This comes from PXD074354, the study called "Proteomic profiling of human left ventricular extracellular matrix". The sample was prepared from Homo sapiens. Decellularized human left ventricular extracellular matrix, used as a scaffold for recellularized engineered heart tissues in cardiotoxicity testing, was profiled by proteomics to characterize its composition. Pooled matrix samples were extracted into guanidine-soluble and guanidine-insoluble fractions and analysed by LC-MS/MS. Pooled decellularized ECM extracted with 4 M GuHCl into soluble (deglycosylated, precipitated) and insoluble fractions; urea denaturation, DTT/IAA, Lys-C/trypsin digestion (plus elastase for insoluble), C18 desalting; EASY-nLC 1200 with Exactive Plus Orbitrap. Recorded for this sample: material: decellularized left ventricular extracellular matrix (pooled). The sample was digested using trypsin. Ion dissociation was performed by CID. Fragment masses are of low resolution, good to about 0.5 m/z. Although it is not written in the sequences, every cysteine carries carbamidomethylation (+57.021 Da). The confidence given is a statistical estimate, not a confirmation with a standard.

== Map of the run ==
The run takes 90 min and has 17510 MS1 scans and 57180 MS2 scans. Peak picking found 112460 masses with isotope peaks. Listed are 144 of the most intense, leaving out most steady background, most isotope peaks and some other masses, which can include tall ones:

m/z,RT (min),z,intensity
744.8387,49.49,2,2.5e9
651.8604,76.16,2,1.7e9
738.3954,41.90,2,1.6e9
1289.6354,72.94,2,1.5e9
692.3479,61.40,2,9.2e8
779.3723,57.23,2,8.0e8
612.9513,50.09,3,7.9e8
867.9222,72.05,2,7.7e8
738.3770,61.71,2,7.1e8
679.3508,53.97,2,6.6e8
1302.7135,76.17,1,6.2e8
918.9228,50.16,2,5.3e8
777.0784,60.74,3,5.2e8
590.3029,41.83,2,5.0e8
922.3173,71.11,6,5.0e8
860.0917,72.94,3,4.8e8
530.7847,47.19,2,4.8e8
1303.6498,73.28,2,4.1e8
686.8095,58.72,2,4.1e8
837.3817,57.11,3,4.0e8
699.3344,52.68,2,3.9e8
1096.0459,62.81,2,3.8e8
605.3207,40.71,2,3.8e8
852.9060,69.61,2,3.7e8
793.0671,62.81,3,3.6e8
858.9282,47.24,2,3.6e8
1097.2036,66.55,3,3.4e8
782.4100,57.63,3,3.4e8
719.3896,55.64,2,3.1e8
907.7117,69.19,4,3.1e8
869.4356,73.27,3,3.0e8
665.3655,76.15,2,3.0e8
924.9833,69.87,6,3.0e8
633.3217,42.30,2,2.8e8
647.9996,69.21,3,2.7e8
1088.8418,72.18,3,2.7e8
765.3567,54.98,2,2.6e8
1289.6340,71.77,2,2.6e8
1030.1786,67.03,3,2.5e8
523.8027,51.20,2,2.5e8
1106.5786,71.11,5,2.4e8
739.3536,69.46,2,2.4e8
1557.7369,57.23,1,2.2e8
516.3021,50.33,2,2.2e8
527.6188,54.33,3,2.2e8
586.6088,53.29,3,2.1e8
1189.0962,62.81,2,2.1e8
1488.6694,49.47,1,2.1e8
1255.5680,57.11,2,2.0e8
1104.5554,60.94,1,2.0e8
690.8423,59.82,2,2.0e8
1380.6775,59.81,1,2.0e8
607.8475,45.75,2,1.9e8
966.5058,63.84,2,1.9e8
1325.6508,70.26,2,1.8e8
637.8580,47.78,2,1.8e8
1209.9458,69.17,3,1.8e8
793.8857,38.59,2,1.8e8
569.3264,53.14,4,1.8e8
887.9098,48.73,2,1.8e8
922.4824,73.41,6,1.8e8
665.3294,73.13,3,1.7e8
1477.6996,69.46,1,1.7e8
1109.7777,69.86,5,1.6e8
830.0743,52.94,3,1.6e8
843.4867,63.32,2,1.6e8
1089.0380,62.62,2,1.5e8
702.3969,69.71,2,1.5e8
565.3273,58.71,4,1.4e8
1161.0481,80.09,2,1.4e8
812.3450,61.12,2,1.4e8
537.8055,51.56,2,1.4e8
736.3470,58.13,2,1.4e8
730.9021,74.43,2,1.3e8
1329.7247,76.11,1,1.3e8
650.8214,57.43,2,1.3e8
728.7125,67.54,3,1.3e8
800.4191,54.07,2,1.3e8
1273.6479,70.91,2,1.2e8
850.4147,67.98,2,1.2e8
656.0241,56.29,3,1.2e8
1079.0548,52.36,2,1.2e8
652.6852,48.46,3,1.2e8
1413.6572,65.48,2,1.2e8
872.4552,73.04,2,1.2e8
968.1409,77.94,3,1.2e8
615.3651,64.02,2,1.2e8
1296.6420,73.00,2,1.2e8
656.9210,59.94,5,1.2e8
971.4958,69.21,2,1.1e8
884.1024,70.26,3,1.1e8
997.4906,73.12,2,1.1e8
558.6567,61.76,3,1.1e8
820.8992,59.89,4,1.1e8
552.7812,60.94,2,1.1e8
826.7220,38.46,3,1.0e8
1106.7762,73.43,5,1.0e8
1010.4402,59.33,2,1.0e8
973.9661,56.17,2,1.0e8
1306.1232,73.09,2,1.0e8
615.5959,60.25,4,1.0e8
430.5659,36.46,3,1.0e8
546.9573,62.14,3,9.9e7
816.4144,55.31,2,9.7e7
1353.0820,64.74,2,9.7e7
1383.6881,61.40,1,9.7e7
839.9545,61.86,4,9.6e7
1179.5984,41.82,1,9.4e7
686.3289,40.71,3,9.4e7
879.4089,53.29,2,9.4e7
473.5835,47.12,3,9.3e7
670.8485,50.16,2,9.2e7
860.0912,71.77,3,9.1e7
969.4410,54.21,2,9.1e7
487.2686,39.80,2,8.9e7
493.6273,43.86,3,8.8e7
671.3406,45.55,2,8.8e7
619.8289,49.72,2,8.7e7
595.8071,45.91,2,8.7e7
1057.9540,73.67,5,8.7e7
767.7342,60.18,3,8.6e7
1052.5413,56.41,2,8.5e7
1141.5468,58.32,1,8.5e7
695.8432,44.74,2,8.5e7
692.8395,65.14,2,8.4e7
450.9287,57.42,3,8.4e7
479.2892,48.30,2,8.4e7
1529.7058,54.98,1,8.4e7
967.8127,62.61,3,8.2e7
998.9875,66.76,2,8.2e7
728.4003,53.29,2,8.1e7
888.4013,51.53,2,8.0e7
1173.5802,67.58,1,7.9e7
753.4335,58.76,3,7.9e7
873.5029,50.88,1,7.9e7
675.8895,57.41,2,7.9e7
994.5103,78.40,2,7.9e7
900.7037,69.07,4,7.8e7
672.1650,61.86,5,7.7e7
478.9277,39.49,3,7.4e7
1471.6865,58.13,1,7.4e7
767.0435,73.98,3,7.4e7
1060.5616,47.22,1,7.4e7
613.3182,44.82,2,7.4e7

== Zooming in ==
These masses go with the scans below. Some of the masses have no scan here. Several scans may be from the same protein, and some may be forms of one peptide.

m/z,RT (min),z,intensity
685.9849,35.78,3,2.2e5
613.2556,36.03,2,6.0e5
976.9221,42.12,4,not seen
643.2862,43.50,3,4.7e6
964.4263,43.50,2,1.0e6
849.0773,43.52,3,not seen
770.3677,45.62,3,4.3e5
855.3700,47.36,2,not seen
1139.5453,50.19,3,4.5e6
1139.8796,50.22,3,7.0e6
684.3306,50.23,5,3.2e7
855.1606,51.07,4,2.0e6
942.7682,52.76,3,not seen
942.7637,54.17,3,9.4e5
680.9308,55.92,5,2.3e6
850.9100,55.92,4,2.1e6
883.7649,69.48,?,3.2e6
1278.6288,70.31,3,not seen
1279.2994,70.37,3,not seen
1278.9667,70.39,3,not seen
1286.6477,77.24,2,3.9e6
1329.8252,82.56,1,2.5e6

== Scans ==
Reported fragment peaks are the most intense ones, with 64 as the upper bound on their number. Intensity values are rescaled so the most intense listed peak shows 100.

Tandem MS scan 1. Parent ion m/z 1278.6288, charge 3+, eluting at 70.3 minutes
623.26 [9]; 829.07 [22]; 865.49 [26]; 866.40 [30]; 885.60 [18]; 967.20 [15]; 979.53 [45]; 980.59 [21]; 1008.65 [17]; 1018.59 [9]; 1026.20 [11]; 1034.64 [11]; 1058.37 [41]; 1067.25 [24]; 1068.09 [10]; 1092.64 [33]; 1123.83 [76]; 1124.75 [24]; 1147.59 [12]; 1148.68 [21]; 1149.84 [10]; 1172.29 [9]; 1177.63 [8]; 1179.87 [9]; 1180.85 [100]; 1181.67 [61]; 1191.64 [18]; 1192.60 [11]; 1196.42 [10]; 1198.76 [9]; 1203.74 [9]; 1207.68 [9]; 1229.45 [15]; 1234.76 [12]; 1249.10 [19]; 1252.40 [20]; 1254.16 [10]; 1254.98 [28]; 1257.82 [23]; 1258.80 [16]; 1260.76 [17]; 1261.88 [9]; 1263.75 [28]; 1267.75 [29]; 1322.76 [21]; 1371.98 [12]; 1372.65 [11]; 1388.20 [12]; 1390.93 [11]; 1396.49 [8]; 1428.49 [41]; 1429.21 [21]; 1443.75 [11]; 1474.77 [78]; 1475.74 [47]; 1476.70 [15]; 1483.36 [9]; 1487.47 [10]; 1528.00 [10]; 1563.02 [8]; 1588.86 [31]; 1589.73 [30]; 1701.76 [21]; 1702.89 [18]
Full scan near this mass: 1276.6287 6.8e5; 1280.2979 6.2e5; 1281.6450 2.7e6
Identified fragments: 979.53 y9, 1092.64 y10 +L, 1191.64 y11 +V, 1474.77 y14 +PGE, 1588.86 y15 +N, 829.07 b15^2, 885.60 b16^2 +I, 967.20 b17^2 +Y, 1067.25 b19^2 +TV, 1123.83 b20^2 +L, 1180.85 b21^2 +N, 1229.45 b22^2 +P, 1257.82 b23^2 +G, 1371.98 b25^2 +EV, 1428.49 b26^2 +L, 1563.02 b29^2 +PTA, 865.49 y8-17, 1372.65 b13-18, 1058.37 b19-18^2, 1008.65 b18-18^2 or y27^3, 1192.60 y11 isotope, 1475.74 y14 isotope, 1589.73 y15 isotope
Leading candidate: LGTIRPSSSVM(+15.99)NMHEIYTVLNPGEVLPTAFEASEK
Match confidence: possible, 45%
Other candidates: LGTIRPSSSVMNM(+15.99)HEIYTVLNPGEVLPTAFEASEK, unlikely, 35%; LGTIRP(+15.99)SSSVMNMHEIYTVLNPGEVLPTAFEASEK, unlikely, 10%
Localization is not certain.

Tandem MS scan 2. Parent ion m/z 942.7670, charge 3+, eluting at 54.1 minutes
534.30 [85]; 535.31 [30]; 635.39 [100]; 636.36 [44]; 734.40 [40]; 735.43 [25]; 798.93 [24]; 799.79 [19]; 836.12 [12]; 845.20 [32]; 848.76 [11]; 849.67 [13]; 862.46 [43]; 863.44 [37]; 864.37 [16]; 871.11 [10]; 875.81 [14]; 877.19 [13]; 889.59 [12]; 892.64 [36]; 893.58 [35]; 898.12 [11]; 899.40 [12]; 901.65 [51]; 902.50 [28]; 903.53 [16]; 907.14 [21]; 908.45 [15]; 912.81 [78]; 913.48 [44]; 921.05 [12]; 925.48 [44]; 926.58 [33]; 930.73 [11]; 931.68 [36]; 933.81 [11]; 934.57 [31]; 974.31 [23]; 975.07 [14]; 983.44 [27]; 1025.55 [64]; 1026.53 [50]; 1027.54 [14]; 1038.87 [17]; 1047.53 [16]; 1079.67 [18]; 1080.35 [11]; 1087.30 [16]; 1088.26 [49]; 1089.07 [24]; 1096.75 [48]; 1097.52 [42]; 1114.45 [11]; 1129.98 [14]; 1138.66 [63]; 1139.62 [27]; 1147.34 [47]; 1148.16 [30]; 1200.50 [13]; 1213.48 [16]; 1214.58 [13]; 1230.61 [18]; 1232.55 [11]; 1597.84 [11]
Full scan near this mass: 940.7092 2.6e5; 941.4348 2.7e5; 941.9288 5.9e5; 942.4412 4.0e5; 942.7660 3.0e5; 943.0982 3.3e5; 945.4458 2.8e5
Identified fragments: 534.30 y4, 635.39 y5 +T, 734.40 y6 +V, 862.46 y7 +Q, 1025.55 y8 +Y, 1138.66 y9 +I, 798.93 y13^2, 848.76 y14^2 +V, 1079.67 y18^2, 1230.61 b11, 845.20 b15^2, 901.65 b16^2 +I, 1096.75 b19^2 +YQV, 1147.34 b20^2 +T, 921.05 y15-18^2, 1114.45 b10-17, 1213.48 b11-17, 535.31 y4 isotope, 636.36 y5 isotope, 735.43 y6 isotope, 1026.53 y8 isotope, 1139.62 y9 isotope, 1214.58 b11-17 isotope
Leading candidate: QATAHCPN(+0.98)SYVNN(+0.98)NDIYQVTPVYR
Match confidence: unlikely, 25%
Other candidates: QATAHCPN(+0.98)SYVNNN(+0.98)DIYQVTPVYR, unlikely, 20%; QATAHCPN(+0.98)SYVN(+0.98)NNDIYQVTPVYR, unlikely, 15%
Localization is not certain.

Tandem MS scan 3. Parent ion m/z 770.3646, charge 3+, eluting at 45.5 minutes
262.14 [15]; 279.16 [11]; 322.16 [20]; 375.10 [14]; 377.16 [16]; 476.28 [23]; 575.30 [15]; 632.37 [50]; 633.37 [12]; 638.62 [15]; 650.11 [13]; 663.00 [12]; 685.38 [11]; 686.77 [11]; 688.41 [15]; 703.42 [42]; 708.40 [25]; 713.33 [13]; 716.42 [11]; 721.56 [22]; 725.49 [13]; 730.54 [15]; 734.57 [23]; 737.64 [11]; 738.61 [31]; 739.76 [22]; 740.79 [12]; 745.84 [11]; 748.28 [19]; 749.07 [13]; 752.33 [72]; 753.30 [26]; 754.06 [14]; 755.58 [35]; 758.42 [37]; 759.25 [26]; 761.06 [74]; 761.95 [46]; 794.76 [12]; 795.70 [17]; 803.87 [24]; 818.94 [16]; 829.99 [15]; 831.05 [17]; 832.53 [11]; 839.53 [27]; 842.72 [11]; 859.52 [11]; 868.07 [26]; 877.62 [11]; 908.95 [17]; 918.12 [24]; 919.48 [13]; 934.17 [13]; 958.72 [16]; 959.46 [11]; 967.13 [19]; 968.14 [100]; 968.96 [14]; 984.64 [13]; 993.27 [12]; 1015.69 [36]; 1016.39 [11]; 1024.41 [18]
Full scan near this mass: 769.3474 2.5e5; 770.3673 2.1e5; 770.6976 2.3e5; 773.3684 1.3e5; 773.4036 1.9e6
Identified fragments: 377.16 y3 +TTR, 476.28 y4 +V, 575.30 y5 +V, 632.37 y6 +G, 703.42 y7 +A, 832.53 y8 +E, 968.14 y19^2, 1024.41 y20^2 +L, 262.14 b2 +FN, 375.10 b3 +L, 716.42 b6 +PED, 959.46 b8 +DK, 1016.39 b9 +G, 803.87 b15^2, 839.53 b16^2 +A, 868.07 b17^2 +G, 967.13 b19^2 +VV, 685.38 y7-18, 919.48 y9 or y18^2, 633.37 y6 isotope
Leading candidate: FNLPEDDKGSEASSEAGVVTTR
Match confidence: confident, 99%

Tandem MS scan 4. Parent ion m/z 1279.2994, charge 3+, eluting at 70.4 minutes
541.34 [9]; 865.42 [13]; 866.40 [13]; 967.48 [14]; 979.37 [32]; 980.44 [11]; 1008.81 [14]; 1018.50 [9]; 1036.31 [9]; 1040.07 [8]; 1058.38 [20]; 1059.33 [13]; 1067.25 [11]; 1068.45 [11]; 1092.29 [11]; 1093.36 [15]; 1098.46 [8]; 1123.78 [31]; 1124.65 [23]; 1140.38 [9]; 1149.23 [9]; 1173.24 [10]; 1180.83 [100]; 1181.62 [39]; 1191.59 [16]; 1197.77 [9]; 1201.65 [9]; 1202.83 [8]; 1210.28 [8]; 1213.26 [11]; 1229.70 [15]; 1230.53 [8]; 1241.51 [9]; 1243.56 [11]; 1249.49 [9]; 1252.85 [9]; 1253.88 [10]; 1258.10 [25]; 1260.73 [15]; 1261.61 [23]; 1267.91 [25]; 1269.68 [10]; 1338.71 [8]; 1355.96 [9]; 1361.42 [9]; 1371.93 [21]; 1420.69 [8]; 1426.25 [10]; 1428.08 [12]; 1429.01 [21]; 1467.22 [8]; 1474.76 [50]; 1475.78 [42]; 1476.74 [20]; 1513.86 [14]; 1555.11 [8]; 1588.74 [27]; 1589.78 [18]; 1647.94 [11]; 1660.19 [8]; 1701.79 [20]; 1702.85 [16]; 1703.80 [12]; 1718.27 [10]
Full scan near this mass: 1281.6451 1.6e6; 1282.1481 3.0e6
Identified fragments: 979.37 y9, 1191.59 y11 +VL, 1474.76 y14 +PGE, 1588.74 y15 +N, 1701.79 y16 +L, 1647.94 y30^2, 1241.51 y34^3, 541.34 b5, 1260.73 b12, 967.48 b17^2, 1123.78 b20^2 +TVL, 1180.83 b21^2 +N, 1229.70 b22^2 +P, 1258.10 b23^2 +G, 1429.01 b26^2 +EVL, 1243.56 b12-17, 980.44 y9 isotope, 1475.78 y14 isotope, 1589.78 y15 isotope, 1702.85 y16 isotope
Leading candidate: LGTIRPSSSVM(+15.99)N(+0.98)MHEIYTVLNPGEVLPTAFEASEK as its M+1 isotope
Match confidence: possible, 50%
Other candidates: LGTIRPSSSVM(+15.99)N(+0.98)MHEIYTVLN(+0.98)PGEVLPTAFEASEK, unlikely, 15%; LGTIRPSSSVM(+15.99)NMHEIYTVLN(+0.98)PGEVLPTAFEASEK as its M+1 isotope, unlikely, 10%; LGTIRPSSSVMN(+0.98)M(+15.99)HEIYTVLN(+0.98)PGEVLPTAFEASEK, unlikely, 5%

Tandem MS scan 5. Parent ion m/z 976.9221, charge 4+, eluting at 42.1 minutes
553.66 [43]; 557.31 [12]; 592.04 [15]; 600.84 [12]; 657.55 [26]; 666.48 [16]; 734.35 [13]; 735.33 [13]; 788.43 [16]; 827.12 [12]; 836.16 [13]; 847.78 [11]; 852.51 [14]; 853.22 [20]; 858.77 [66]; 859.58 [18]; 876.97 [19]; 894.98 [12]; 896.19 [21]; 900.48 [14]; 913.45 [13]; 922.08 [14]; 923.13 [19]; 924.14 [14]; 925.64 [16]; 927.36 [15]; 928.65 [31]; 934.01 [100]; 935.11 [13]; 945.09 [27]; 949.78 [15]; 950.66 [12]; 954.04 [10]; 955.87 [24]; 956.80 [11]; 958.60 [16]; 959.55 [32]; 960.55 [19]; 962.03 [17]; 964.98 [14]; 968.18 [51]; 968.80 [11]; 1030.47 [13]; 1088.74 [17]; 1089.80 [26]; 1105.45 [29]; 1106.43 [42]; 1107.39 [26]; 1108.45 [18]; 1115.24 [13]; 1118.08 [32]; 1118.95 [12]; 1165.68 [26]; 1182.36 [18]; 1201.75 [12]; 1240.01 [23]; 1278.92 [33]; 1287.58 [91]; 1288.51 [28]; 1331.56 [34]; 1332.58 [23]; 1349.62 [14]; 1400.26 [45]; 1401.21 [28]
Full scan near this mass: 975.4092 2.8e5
Identified fragments: 734.35 y7, 1106.43 y10 +PCD, 553.66 y10^2, 788.43 y15^2, 1089.80 y20^2, 1118.08 y21^2 +G, 1182.36 y22^2 +E, 1287.58 y24^2 +PL, 858.77 y24^3, 925.64 y26^3 +SL, 1331.56 b12, 666.48 b12^2, 836.16 b15^2 +PLE, 1030.47 b19^2, 1165.68 b21^2 +NR, 1349.62 b25^2, 1400.26 b26^2 +T, 934.01 b26^3, 927.36 b8-18, 1107.39 y10 isotope, 1332.58 b12 isotope
Leading candidate: SVVCM(+15.99)TNHVSSLPLEGCGN(+0.98)NRPAEATPCDN(+0.98)GPCTGK
Match confidence: possible, 60%
Other candidates: SVVCM(+15.99)TNHVSSLPLEGCGNN(+0.98)RPAEATPCDN(+0.98)GPCTGK, unlikely, 20%
Localization is not certain.

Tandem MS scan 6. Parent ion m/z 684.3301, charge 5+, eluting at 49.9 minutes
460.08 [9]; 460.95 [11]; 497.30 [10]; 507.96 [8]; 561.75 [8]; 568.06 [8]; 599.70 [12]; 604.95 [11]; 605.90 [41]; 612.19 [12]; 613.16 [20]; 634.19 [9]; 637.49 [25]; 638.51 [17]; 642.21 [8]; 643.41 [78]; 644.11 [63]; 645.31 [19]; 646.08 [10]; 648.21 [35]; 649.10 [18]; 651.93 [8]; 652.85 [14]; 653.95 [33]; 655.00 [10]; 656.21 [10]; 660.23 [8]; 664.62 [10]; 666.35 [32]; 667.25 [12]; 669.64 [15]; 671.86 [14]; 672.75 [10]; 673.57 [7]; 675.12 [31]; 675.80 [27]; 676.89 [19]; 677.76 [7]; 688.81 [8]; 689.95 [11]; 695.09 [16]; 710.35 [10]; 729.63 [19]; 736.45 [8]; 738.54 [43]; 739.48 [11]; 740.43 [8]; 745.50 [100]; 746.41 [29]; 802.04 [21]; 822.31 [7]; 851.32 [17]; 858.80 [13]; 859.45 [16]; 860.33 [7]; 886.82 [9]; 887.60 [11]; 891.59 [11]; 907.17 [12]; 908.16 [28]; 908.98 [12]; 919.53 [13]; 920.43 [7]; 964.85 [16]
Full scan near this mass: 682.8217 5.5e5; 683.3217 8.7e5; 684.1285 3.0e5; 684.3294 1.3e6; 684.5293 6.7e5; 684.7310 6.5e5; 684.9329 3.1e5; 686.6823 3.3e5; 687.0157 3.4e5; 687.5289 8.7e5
Identified fragments: 648.21 y5, 688.81 y11^2, 745.50 y12^2 +L, 695.09 b13^2, 738.54 b14^2 +S, 908.16 b17^2 +PQN, 605.90 b17^3, 964.85 b18^2 +L, 643.41 b18^3, 649.10 y5 isotope
Leading candidate: VSIHSLGHM(+15.99)TPVLSPQNLLSCDTHQQQGCR as its M+1 isotope
Match confidence: possible, 50%

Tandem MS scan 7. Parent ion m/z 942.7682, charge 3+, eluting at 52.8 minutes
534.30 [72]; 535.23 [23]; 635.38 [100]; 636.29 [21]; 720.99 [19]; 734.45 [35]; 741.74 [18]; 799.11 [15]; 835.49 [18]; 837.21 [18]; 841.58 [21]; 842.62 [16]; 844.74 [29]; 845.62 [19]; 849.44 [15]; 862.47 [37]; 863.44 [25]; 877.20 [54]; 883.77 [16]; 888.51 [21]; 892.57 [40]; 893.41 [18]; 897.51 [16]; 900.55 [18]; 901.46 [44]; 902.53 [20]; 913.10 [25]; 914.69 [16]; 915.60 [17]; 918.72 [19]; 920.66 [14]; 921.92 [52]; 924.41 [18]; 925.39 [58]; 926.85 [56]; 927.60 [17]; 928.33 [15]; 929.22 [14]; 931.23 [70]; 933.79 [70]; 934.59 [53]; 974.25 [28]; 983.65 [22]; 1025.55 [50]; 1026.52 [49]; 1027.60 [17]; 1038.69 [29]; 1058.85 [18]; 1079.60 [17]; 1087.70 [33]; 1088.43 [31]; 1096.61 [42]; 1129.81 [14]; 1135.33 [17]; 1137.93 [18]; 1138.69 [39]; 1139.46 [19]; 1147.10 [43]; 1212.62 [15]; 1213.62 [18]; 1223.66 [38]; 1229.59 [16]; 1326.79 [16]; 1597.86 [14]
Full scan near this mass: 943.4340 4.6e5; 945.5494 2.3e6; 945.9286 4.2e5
Identified fragments: 534.30 y4, 635.38 y5 +T, 734.45 y6 +V, 862.47 y7 +Q, 1025.55 y8 +Y, 1138.69 y9 +I, 741.74 y12^2 +N(+0.98)ND, 1597.86 y13 +N(+0.98), 1079.60 y18^2, 1229.59 b11, 844.74 b15^2, 901.46 b16^2 +I, 1096.61 b19^2 +YQV, 1147.10 b20^2 +T, 1326.79 b23^2 +PVY, 1212.62 b11-17, 892.57 b16-18^2, 1087.70 b19-18^2, 974.25 y16^2 or b17-18^2, 535.23 y4 isotope, 636.29 y5 isotope, 863.44 y7 isotope
Leading candidate: QATAHCPNSYVN(+0.98)N(+0.98)NDIYQVTPVYR
Match confidence: unlikely, 25%
Other candidates: QATAHCPNSYVN(+0.98)NN(+0.98)DIYQVTPVYR, unlikely, 20%; QATAHCPNSYVNN(+0.98)N(+0.98)DIYQVTPVYR, unlikely, 15%; QATAHCPN(+0.98)SYVNN(+0.98)NDIYQVTPVYR, unlikely, 5%
Localization is not certain.

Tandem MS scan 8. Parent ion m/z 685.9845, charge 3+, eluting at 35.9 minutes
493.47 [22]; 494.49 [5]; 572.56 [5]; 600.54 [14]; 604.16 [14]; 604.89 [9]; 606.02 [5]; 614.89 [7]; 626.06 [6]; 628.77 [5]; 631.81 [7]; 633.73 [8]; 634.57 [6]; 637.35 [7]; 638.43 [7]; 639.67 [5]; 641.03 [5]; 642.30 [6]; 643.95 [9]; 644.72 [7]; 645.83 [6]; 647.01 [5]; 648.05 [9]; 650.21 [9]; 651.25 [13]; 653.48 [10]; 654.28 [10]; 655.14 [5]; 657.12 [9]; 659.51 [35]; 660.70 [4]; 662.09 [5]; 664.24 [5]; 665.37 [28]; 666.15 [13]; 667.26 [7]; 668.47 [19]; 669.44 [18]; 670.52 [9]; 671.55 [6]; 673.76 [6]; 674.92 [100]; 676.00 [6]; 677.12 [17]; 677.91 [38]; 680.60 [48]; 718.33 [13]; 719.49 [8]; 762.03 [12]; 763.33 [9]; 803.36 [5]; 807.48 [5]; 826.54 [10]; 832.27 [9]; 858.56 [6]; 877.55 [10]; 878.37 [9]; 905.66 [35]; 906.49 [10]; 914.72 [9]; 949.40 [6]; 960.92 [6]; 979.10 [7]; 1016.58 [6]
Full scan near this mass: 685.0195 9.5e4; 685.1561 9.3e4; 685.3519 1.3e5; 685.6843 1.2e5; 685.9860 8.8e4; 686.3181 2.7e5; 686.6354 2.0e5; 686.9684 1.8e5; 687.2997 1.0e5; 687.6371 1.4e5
Identified fragments: 763.33 y12^2, 832.27 y13^2 +H, 905.66 y14^2 +F, 659.51 b5, 604.16 y14^3 or y5-17, 718.33 y6 or b11^2, 660.70 b5 isotope
Leading candidate: FVFHQEQVYCPDCAKK
Match confidence: probable, 90%

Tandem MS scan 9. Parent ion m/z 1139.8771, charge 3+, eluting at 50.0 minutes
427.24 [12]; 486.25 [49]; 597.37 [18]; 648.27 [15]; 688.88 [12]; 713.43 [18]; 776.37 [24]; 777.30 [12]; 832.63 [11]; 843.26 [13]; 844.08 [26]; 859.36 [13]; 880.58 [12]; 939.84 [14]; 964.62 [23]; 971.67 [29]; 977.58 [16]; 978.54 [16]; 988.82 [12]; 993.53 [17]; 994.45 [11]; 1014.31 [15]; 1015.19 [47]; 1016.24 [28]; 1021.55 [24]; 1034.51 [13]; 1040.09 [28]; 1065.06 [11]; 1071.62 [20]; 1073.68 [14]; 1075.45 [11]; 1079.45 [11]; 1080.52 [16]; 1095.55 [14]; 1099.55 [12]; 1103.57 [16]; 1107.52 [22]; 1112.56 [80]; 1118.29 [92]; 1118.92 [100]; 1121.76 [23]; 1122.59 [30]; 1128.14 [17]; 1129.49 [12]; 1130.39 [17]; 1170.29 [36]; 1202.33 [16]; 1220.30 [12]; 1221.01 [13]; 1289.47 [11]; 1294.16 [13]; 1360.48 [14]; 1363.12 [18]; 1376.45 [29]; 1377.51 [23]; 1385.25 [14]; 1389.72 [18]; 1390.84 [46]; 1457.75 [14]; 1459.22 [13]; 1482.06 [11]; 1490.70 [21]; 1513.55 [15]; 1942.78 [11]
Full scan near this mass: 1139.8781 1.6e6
Identified fragments: 648.27 y5, 776.37 y6 +Q, 1014.31 y8 +TH, 1129.49 y9 +D, 1289.47 y10 +C, 1376.45 y11 +S, 688.88 y11^2, 859.36 y14^2 +N(+0.98)LL, 1942.78 y16 +PQ, 1015.19 y17^2 +S, 1121.76 y19^2 +VL, 1170.29 y20^2 +P, 1221.01 y21^2 +T, 1294.16 y22^2 +M(+15.99), 1390.84 y24^2 +GH, 1079.45 b10, 1021.55 b19^2, 1065.06 b20^2 +S, 1513.55 b27^2, 1457.75 b14-18, 1112.56 y19-18^2 or y9-17, 777.30 y6 isotope, 1377.51 y11 isotope
Leading candidate: VSIHSLGHM(+15.99)TPVLSPQN(+0.98)LLSCDTHQQQGCR
Match confidence: possible, 55%
Other candidates: VSIHSLGHM(+15.99)TPVLSPQ(+0.98)NLLSCDTHQQQGCR, unlikely, 25%
Localization is not certain.

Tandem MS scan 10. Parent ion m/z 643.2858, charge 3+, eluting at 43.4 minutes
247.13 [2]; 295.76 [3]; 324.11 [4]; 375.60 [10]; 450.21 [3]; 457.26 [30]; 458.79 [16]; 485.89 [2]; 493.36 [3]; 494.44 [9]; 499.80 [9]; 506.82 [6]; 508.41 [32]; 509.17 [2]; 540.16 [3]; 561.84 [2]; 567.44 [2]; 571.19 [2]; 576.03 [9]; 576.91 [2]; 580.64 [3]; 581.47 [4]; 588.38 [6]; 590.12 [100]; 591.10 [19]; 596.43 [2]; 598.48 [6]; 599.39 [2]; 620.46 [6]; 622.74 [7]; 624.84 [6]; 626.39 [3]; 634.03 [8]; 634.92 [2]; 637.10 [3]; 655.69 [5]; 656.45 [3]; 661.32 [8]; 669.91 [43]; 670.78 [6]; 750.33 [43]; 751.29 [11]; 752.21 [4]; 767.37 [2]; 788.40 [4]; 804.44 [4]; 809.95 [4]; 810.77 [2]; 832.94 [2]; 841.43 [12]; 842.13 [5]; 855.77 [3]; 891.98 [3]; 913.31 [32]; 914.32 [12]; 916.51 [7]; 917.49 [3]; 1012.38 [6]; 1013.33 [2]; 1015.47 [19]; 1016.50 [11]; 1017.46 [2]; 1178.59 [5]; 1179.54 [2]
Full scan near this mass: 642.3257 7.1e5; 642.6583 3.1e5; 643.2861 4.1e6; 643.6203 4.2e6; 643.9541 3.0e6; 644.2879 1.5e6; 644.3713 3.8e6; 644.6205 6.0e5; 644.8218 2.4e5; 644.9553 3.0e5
Identified fragments: 750.33 y6, 375.60 y6^2, 913.31 y7 +Y, 457.26 y7^2, 1012.38 y8 +V, 841.43 y13^2, 247.13 b2 +FV, 788.40 b6, 916.51 b7 +Q, 458.79 b7^2, 1015.47 b8 +V, 508.41 b8^2, 1178.59 b9 +Y, 669.91 b10^2 +C, 855.77 b13^2 +PDC, 590.12 y5 or b9^2, 751.29 y6 isotope, 914.32 y7 isotope, 917.49 b7 isotope, 1013.33 y8 isotope, 1016.50 b8 isotope, 1179.54 b9 isotope
Leading candidate: FVFHQEQVYCPDCAK
Match confidence: confident, 99%

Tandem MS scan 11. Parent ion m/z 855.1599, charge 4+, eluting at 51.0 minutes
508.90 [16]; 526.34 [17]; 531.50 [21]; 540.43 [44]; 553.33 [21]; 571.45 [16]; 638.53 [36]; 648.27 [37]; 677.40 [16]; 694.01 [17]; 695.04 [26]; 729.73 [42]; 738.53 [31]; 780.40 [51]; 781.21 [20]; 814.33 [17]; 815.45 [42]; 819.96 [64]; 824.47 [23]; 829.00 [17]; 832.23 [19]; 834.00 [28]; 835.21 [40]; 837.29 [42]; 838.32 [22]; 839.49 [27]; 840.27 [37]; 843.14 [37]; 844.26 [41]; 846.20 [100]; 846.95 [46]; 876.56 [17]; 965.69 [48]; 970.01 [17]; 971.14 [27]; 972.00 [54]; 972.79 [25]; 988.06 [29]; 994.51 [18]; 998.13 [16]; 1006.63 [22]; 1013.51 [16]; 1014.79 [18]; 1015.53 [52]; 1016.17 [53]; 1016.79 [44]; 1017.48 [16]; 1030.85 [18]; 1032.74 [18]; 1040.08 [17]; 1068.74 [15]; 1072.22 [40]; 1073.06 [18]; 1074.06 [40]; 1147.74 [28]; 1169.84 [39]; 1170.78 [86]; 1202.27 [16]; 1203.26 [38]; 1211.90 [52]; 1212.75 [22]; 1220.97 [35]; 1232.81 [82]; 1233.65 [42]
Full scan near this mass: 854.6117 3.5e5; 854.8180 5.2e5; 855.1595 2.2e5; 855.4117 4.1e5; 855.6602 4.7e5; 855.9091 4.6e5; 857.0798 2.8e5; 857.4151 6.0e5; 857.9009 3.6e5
Identified fragments: 648.27 y5, 972.00 y16^2, 1015.53 y17^2 +S, 1072.22 y18^2 +L, 1220.97 y21^2 +TPV, 540.43 b10^2, 638.53 b12^2 +PV, 695.04 b13^2 +L, 738.53 b14^2 +S
Leading candidate: VSIHSLGHM(+15.99)TPVLSPQN(+0.98)LLSCDTHQQQGCR
Match confidence: unlikely, 35%
Other candidates: VSIHSLGHM(+15.99)TPVLSPQ(+0.98)NLLSCDTHQQQGCR, unlikely, 15%; VSIHSLGHM(+15.99)TPVLSPQNLLSCDTHQQQGCR as its M+1 isotope, unlikely, 5%

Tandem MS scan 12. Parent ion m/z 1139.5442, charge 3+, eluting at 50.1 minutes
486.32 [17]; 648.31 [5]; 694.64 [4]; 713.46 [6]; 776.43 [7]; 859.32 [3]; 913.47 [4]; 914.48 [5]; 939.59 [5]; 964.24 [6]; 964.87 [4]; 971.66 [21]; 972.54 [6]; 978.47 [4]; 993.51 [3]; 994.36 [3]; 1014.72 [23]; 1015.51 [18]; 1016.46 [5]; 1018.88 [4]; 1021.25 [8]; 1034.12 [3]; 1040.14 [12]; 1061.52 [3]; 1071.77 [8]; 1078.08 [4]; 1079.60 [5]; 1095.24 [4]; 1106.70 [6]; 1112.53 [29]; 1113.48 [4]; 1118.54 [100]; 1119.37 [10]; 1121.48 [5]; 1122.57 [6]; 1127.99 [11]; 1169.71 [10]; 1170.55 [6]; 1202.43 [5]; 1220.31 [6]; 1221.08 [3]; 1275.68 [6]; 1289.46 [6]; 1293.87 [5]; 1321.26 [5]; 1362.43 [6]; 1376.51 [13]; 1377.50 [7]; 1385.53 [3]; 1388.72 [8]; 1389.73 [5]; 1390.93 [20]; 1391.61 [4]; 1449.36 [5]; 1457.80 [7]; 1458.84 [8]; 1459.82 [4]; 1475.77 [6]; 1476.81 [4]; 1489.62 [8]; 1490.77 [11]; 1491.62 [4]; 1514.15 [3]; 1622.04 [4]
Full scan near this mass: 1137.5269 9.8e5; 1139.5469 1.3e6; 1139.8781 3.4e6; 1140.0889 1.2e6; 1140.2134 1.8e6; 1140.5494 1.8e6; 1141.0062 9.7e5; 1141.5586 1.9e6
Identified fragments: 648.31 y5, 776.43 y6 +Q, 913.47 y7 +H, 1289.46 y10 +CDT, 1376.51 y11 +S, 1489.62 y12 +L, 971.66 y16^2, 1014.72 y17^2 +S, 1071.77 y18^2 +L, 1169.71 y20^2 +PV, 1220.31 y21^2 +T, 1390.93 y24^2 +GHM(+15.99), 1490.77 y26^2 +SL, 1040.14 y27^3 +H, 978.47 b9, 1079.60 b10 +T, 1275.68 b12 +PV, 1388.72 b13 +L, 1475.77 b14 +S, 1021.25 b19^2, 1321.26 b24^2, 1449.36 b26^2 +QQ, 1061.52 b10-18, 1457.80 b14-18, 1377.50 y11 isotope, 1389.73 b13 isotope, 1458.84 b14-18 isotope, 1476.81 b14 isotope
Leading candidate: VSIHSLGHM(+15.99)TPVLSPQNLLSCDTHQQQGCR
Match confidence: confident, 99%

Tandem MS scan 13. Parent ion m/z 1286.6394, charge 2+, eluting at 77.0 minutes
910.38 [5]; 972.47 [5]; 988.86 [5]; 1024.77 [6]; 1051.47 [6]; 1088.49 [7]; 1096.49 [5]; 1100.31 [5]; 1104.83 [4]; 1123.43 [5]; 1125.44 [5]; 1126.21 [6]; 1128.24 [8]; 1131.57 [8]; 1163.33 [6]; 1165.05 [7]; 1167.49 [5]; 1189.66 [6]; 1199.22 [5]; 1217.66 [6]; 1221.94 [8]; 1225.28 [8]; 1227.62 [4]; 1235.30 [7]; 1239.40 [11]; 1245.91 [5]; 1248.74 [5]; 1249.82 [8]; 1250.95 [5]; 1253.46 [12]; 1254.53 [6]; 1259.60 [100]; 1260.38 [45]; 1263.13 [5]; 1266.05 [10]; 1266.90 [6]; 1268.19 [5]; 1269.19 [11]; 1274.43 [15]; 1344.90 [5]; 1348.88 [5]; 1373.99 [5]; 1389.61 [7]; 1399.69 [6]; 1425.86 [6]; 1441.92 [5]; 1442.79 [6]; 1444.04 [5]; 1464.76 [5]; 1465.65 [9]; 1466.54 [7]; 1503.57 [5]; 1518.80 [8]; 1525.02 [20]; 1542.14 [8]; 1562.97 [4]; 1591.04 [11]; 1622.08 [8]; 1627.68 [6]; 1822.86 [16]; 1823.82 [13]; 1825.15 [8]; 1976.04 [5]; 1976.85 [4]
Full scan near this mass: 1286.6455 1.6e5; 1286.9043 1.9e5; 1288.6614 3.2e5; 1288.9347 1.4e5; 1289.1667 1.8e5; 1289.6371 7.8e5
Identified fragments: 910.38 y7, 1822.86 y16, 1227.62 b11, 1399.69 b13 +DG, 1825.15 b16 +YVY, 1823.82 y16 isotope
Leading candidate: M(+15.99)DIFLLPVANPDGYVYTQTQNR as its M+1 isotope
Match confidence: unlikely, 30%

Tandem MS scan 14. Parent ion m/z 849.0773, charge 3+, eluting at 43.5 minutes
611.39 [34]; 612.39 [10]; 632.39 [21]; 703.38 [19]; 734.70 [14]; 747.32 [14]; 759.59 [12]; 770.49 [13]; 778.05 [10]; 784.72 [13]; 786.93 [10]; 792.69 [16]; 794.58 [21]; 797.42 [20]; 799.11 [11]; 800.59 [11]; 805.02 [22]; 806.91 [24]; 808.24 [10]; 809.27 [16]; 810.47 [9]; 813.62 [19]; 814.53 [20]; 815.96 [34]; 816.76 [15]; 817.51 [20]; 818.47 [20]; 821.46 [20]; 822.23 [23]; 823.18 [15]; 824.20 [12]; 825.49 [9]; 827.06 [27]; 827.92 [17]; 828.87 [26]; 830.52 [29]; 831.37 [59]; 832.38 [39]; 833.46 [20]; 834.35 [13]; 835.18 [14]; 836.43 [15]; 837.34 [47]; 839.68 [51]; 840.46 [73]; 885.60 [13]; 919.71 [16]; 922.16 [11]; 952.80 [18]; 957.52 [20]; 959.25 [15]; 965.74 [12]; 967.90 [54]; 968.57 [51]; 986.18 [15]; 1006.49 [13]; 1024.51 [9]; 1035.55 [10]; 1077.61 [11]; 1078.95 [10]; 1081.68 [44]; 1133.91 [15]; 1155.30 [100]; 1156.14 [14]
Compared with scan 3, this peptide measures about 236.14 Da heavier. Shared peaks include that scan's y6, y7, y19^2 and y20^2. Shifted by that mass, divided by the ion's charge: that scan's b3 to 611.39 (b5 here), b15^2 to 922.16 (b17^2 here), b16^2 to 957.52 (b18^2 here), b17^2 to 986.18 (b19^2 here).
Identified fragments: 632.39 y6, 703.38 y7 +A, 1006.49 y10 +SSE, 1077.61 y11 +A, 797.42 y16^2, 967.90 y19^2 +PED, 1024.51 y20^2 +L, 1081.68 y21^2 +N, 1155.30 y22^2 +F, 611.39 b5, 837.34 b7 +PE, 922.16 b17^2, 957.52 b18^2 +A, 986.18 b19^2 +G, 1035.55 b20^2 +V, 770.49 b14^2 or y22^3, 919.71 y18^2 or y9, 612.39 b5 isotope
Leading candidate: VHFNLPEDDKGSEASSEAGVVTTR
Match confidence: confident, 99%

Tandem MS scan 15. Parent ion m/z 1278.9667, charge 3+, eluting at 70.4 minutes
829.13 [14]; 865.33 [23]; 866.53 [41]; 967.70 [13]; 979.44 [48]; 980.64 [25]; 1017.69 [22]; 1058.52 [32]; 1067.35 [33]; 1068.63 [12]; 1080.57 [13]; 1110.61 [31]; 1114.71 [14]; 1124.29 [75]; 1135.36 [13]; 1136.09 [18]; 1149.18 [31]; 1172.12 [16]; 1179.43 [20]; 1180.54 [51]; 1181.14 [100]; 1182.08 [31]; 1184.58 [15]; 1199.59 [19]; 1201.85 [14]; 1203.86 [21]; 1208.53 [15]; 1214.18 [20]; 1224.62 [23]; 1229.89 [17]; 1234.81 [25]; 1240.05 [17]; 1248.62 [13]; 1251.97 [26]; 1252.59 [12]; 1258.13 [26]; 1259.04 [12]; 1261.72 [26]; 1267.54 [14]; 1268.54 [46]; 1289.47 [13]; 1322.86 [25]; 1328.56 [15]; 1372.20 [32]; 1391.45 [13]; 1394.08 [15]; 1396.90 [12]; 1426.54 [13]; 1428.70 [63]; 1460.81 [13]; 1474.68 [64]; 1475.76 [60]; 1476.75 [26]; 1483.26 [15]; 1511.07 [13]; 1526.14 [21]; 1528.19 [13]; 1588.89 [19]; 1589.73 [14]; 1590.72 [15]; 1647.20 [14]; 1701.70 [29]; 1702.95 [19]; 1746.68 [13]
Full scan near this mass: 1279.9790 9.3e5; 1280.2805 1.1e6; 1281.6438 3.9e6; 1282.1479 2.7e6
Identified fragments: 979.44 y9, 1474.68 y14, 1588.89 y15 +N, 1391.45 b13, 967.70 b17^2, 1067.35 b19^2 +TV, 1124.29 b20^2 +L, 1181.14 b21^2 +N, 1229.89 b22^2 +P, 1258.13 b23^2 +G, 1322.86 b24^2 +E, 1372.20 b25^2 +V, 1428.70 b26^2 +L, 1528.19 b28^2 +PT, 865.33 y8-17, 1058.52 b19-18^2, 1172.12 b21-18^2, 1701.70 y16 or b31^2, 980.64 y9 isotope, 1475.76 y14 isotope, 1589.73 y15 isotope
Leading candidate: LGTIRPSSSVM(+15.99)N(+0.98)MHEIYTVLNPGEVLPTAFEASEK
Match confidence: unlikely, 30%
Other candidates: LGTIRPSSSVMN(+0.98)M(+15.99)HEIYTVLNPGEVLPTAFEASEK, unlikely, 25%; LGTIRP(+15.99)SSSVMN(+0.98)MHEIYTVLNPGEVLPTAFEASEK, unlikely, 15%; LGTIRPSSSVMNM(+15.99)HEIYTVLN(+0.98)PGEVLPTAFEASEK, unlikely, 5%
Localization is not certain.

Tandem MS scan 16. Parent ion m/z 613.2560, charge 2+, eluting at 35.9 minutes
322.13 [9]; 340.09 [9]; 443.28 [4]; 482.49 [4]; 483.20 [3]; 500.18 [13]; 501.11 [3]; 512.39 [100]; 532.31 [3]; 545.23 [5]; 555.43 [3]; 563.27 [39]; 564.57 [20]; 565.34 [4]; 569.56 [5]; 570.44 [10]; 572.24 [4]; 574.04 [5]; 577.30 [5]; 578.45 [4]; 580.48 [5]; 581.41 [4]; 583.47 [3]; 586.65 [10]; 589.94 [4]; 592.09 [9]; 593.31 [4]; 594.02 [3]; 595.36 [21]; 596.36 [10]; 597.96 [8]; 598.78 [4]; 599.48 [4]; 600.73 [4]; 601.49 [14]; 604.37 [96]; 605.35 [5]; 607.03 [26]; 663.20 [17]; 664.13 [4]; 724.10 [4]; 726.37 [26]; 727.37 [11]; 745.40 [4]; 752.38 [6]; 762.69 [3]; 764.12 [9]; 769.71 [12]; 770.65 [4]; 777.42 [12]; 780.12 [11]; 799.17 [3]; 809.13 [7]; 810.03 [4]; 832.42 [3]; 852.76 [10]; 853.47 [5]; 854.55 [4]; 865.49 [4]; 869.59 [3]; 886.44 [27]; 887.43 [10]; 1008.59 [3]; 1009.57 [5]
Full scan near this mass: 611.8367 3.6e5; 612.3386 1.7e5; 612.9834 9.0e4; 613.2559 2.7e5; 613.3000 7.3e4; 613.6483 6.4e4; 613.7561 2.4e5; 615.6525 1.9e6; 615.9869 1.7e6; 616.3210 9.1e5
Identified fragments: 563.27 y5, 726.37 y6 +Y, 886.44 y7 +C, 512.39 y8^2 +H, 340.09 b3 +SDH, 500.18 b4 +C, 663.20 b5 +Y, 545.23 y5-18, 322.13 b3-18, 604.37 parent-18^2, 501.11 b4 isotope, 664.13 b5 isotope, 727.37 y6 isotope, 887.43 y7 isotope
Leading candidate: SDHCYPFSGR
Match confidence: confident, 99%

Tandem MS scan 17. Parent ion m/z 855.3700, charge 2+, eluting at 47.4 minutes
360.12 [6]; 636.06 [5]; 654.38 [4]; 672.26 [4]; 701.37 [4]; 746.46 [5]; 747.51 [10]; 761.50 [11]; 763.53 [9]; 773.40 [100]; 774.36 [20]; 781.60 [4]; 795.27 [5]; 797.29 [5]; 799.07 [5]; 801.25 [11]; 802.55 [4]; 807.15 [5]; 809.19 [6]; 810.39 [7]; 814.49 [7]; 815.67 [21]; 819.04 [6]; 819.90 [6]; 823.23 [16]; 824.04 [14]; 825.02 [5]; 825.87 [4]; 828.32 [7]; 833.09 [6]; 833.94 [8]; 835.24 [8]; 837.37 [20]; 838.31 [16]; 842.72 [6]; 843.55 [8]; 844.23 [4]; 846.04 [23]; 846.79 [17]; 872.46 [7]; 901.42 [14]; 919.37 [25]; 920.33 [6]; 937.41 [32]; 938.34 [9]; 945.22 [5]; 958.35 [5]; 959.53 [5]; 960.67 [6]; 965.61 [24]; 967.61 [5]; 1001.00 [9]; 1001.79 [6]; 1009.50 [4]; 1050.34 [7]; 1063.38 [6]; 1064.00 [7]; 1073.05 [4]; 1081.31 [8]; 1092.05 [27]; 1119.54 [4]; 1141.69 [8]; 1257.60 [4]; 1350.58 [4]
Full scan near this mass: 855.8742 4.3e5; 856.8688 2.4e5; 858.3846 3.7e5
Identified fragments: 360.12 y3 +GQR, 773.40 y7, 872.46 y8 +V, 1119.54 y10 +CS, 654.38 y12^2 +TS, 747.51 y13^2 +W, 937.41 b8, 1350.58 b12, 919.37 b8-18, 810.39 a7, 774.36 y7 isotope, 920.33 b8-18 isotope, 938.34 b8 isotope
Leading candidate: TDWTSCSVPCGVGQR
Match confidence: confident, 99%

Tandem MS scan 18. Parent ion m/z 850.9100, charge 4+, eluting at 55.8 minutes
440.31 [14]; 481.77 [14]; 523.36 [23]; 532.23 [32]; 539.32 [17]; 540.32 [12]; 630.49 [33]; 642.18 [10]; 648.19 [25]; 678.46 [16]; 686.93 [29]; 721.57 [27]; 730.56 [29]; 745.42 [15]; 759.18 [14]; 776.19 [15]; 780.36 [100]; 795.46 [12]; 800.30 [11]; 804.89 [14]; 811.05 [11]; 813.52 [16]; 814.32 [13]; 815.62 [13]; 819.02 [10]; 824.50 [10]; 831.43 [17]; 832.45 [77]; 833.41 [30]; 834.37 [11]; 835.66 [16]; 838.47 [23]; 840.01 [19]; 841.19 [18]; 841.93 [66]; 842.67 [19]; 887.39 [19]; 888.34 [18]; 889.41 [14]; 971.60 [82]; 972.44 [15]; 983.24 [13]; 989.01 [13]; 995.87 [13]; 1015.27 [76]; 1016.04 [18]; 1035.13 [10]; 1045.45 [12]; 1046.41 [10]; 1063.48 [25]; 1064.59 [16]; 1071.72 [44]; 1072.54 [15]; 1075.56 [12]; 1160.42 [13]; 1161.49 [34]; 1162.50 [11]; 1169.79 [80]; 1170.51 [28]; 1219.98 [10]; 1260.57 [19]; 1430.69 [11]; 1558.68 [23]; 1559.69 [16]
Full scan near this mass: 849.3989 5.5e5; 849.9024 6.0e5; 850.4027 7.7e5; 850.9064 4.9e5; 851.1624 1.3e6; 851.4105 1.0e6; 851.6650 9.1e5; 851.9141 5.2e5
Relative to scan 12, this peptide measures about 16.00 Da lighter. The peaks in common include scan 12's y5, y6, y16^2, y18^2, y20^2 and y21^2. Moved by the same mass: that scan's b10 to 1063.48.
Identified fragments: 648.19 y5, 776.19 y6 +Q, 745.42 y12^2, 971.60 y16^2, 1015.27 y17^2 +S, 1071.72 y18^2 +L, 1169.79 y20^2 +PV, 780.36 y20^3, 1219.98 y21^2 +T, 989.01 y26^3, 831.43 b8, 481.77 b9^2 +M, 1063.48 b10 +T, 532.23 b10^2, 630.49 b12^2 +PV, 686.93 b13^2 +L, 730.56 b14^2 +S, 813.52 b8-18, 1045.45 b10-18, 1160.42 b11 or y20-18^2, 1064.59 b10 isotope
Leading candidate: VSIHSLGHMTPVLSPQNLLSCDTHQQQGCR
Match confidence: probable, 90%

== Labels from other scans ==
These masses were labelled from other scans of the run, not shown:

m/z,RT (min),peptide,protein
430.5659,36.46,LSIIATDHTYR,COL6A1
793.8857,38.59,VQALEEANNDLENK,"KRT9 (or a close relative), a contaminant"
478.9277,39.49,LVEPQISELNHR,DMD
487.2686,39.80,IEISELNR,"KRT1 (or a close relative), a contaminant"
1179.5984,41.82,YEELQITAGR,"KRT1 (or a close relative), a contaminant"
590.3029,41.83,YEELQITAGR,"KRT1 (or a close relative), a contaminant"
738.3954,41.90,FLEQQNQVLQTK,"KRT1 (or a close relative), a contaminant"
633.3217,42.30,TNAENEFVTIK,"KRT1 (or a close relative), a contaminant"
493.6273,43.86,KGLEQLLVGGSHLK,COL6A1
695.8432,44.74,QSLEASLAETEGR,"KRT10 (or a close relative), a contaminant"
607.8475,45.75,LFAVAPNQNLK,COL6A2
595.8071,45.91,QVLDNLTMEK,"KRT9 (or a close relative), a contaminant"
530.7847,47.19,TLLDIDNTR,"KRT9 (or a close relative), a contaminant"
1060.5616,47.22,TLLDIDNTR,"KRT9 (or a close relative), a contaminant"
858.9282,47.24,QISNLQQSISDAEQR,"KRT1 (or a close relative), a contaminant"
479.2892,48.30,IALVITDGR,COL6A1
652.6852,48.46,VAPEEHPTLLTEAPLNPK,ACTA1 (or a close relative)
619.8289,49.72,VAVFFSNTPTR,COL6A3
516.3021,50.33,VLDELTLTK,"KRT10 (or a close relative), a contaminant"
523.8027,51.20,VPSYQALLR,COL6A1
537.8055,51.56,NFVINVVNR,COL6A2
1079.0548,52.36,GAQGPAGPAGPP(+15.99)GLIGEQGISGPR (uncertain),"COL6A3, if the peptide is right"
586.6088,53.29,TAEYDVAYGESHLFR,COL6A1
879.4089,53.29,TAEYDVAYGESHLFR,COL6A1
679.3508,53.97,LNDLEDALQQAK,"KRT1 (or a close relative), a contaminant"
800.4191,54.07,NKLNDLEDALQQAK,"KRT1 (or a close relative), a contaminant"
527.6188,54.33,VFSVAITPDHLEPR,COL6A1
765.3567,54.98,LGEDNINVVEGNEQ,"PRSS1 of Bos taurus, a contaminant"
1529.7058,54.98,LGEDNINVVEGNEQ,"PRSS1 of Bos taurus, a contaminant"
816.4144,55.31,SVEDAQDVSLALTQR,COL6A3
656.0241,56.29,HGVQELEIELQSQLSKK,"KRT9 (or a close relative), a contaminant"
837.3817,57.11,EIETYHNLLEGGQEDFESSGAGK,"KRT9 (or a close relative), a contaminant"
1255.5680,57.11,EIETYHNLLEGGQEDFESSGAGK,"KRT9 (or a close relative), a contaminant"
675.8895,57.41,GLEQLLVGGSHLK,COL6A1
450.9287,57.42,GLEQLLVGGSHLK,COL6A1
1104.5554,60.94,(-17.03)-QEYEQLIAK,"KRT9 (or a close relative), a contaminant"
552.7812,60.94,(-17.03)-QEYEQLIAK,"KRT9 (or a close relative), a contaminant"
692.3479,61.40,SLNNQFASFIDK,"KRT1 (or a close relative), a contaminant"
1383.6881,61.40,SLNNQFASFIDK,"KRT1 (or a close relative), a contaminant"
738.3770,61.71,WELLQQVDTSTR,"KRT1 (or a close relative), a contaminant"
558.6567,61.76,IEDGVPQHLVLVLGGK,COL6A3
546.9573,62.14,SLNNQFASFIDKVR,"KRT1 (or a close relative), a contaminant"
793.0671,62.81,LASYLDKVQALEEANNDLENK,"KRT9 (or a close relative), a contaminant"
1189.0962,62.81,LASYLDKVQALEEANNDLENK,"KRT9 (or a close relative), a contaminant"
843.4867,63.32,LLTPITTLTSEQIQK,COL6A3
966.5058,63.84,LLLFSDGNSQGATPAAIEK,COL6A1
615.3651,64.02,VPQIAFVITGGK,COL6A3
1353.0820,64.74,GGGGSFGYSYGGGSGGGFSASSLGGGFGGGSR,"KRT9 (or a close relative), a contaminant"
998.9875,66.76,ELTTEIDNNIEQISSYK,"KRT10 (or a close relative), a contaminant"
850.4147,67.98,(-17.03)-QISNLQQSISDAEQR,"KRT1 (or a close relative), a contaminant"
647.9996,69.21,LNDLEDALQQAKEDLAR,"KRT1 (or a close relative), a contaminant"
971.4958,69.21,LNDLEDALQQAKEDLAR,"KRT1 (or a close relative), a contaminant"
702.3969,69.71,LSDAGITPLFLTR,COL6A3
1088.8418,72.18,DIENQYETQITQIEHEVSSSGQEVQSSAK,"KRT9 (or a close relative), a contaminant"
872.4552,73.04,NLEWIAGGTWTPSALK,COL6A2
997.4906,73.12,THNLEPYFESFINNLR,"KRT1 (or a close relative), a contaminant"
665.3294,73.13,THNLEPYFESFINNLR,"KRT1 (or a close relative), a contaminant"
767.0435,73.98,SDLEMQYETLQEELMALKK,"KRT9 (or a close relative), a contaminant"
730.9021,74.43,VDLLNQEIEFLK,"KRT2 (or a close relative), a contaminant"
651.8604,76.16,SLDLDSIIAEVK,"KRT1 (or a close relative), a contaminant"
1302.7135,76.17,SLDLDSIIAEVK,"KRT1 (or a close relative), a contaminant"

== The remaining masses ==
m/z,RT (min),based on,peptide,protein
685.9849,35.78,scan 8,FVFHQEQVYCPDCAKK,FHL1 (or a close relative)
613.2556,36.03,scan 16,SDHCYPFSGR,TINAGL1
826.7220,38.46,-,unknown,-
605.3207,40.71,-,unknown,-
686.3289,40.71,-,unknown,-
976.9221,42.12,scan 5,SVVCM(+15.99)TNHVSSLPLEGCGN(+0.98)NRPAEATPCDN(+0.98)GPCTGK (uncertain),"THSD4, if the peptide is right"
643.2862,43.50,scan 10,FVFHQEQVYCPDCAK,FHL1 (or a close relative)
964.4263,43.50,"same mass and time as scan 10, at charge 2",FVFHQEQVYCPDCAK,FHL1 (or a close relative)
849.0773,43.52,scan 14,VHFNLPEDDKGSEASSEAGVVTTR,MYPN
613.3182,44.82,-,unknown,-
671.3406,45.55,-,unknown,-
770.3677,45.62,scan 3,FNLPEDDKGSEASSEAGVVTTR,MYPN
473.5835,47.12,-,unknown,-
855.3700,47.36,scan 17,TDWTSCSVPCGVGQR,THSD4
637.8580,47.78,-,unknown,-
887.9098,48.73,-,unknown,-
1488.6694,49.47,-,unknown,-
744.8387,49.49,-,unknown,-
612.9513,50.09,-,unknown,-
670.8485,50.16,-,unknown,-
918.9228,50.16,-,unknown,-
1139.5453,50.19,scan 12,VSIHSLGHM(+15.99)TPVLSPQNLLSCDTHQQQGCR,TINAGL1
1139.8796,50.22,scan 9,VSIHSLGHM(+15.99)TPVLSPQN(+0.98)LLSCDTHQQQGCR (uncertain),"TINAGL1, if the peptide is right"
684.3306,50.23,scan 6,VSIHSLGHM(+15.99)TPVLSPQNLLSCDTHQQQGCR as its M+1 isotope (uncertain),"TINAGL1, if the peptide is right"
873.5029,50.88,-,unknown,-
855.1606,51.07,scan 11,VSIHSLGHM(+15.99)TPVLSPQN(+0.98)LLSCDTHQQQGCR (only a guess),"TINAGL1, if the peptide is right"
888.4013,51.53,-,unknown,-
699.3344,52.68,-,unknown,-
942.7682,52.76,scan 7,QATAHCPNSYVN(+0.98)N(+0.98)NDIYQVTPVYR (only a guess),"TINAGL1, if the peptide is right"
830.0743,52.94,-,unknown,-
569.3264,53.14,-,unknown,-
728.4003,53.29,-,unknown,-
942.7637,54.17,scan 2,QATAHCPN(+0.98)SYVNN(+0.98)NDIYQVTPVYR (only a guess),"TINAGL1, if the peptide is right"
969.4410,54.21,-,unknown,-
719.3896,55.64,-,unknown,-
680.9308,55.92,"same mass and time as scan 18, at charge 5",VSIHSLGHMTPVLSPQNLLSCDTHQQQGCR,TINAGL1
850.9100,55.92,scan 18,VSIHSLGHMTPVLSPQNLLSCDTHQQQGCR,TINAGL1
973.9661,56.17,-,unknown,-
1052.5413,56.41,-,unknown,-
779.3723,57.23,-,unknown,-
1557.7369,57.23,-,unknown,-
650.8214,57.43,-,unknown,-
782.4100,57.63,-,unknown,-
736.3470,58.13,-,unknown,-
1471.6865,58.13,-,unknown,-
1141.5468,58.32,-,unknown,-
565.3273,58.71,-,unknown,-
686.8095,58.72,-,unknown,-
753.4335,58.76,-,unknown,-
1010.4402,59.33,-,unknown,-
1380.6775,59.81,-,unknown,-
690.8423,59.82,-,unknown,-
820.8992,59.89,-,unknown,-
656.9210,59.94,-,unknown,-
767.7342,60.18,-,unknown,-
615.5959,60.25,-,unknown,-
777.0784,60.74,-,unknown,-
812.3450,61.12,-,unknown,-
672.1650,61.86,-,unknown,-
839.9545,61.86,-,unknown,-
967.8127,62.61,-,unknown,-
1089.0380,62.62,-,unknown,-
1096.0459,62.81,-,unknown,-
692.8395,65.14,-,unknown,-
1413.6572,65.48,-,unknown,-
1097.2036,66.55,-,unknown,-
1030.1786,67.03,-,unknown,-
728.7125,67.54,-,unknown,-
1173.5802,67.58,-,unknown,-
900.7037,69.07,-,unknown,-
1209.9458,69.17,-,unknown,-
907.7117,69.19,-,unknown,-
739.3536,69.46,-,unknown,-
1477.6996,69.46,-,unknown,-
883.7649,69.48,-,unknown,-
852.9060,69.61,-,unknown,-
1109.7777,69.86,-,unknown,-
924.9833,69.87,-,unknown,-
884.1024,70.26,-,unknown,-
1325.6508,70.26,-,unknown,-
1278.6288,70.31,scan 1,LGTIRPSSSVM(+15.99)NMHEIYTVLNPGEVLPTAFEASEK (site uncertain),TINAGL1
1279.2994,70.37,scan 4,LGTIRPSSSVM(+15.99)N(+0.98)MHEIYTVLNPGEVLPTAFEASEK as its M+1 isotope (modification uncertain),TINAGL1
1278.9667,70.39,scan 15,LGTIRPSSSVM(+15.99)N(+0.98)MHEIYTVLNPGEVLPTAFEASEK (only a guess),"TINAGL1, if the peptide is right"
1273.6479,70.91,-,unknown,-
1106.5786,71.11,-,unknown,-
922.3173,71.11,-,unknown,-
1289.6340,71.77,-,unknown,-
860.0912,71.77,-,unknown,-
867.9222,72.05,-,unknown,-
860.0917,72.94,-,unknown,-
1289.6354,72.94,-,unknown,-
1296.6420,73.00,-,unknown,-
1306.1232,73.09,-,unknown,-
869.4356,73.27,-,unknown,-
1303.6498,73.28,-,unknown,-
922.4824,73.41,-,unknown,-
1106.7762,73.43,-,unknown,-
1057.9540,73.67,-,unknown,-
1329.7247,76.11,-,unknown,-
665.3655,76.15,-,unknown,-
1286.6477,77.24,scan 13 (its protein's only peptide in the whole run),M(+15.99)DIFLLPVANPDGYVYTQTQNR as its M+1 isotope (only a guess),"CPA4, if the peptide is right (rests on one peptide)"
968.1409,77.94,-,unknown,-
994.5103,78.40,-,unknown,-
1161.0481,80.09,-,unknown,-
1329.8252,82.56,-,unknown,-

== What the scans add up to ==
- Scans 1, 4, 12, 16 and 18: 3 peptides of Tubulointerstitial nephritis antigen-like (TINAGL1, Q9GZM7). These scans cover residues 178-212, 242-271 and 289-298 of its 467 residues. Scans 2, 6, 7, 9, 11 and 15 may belong here too.
- Scans 3 and 14: 2 peptides of Myopalladin (MYPN, Q86TC9). These scans cover residues 598-621 of its 1320 residues.
- Scans 8 and 10: 2 peptides of Isoform 1 of Four and a half LIM domains protein 1 (FHL1, Q13642-1). These scans cover residues 264-279 of its 280 residues. Each could also come from a close relative.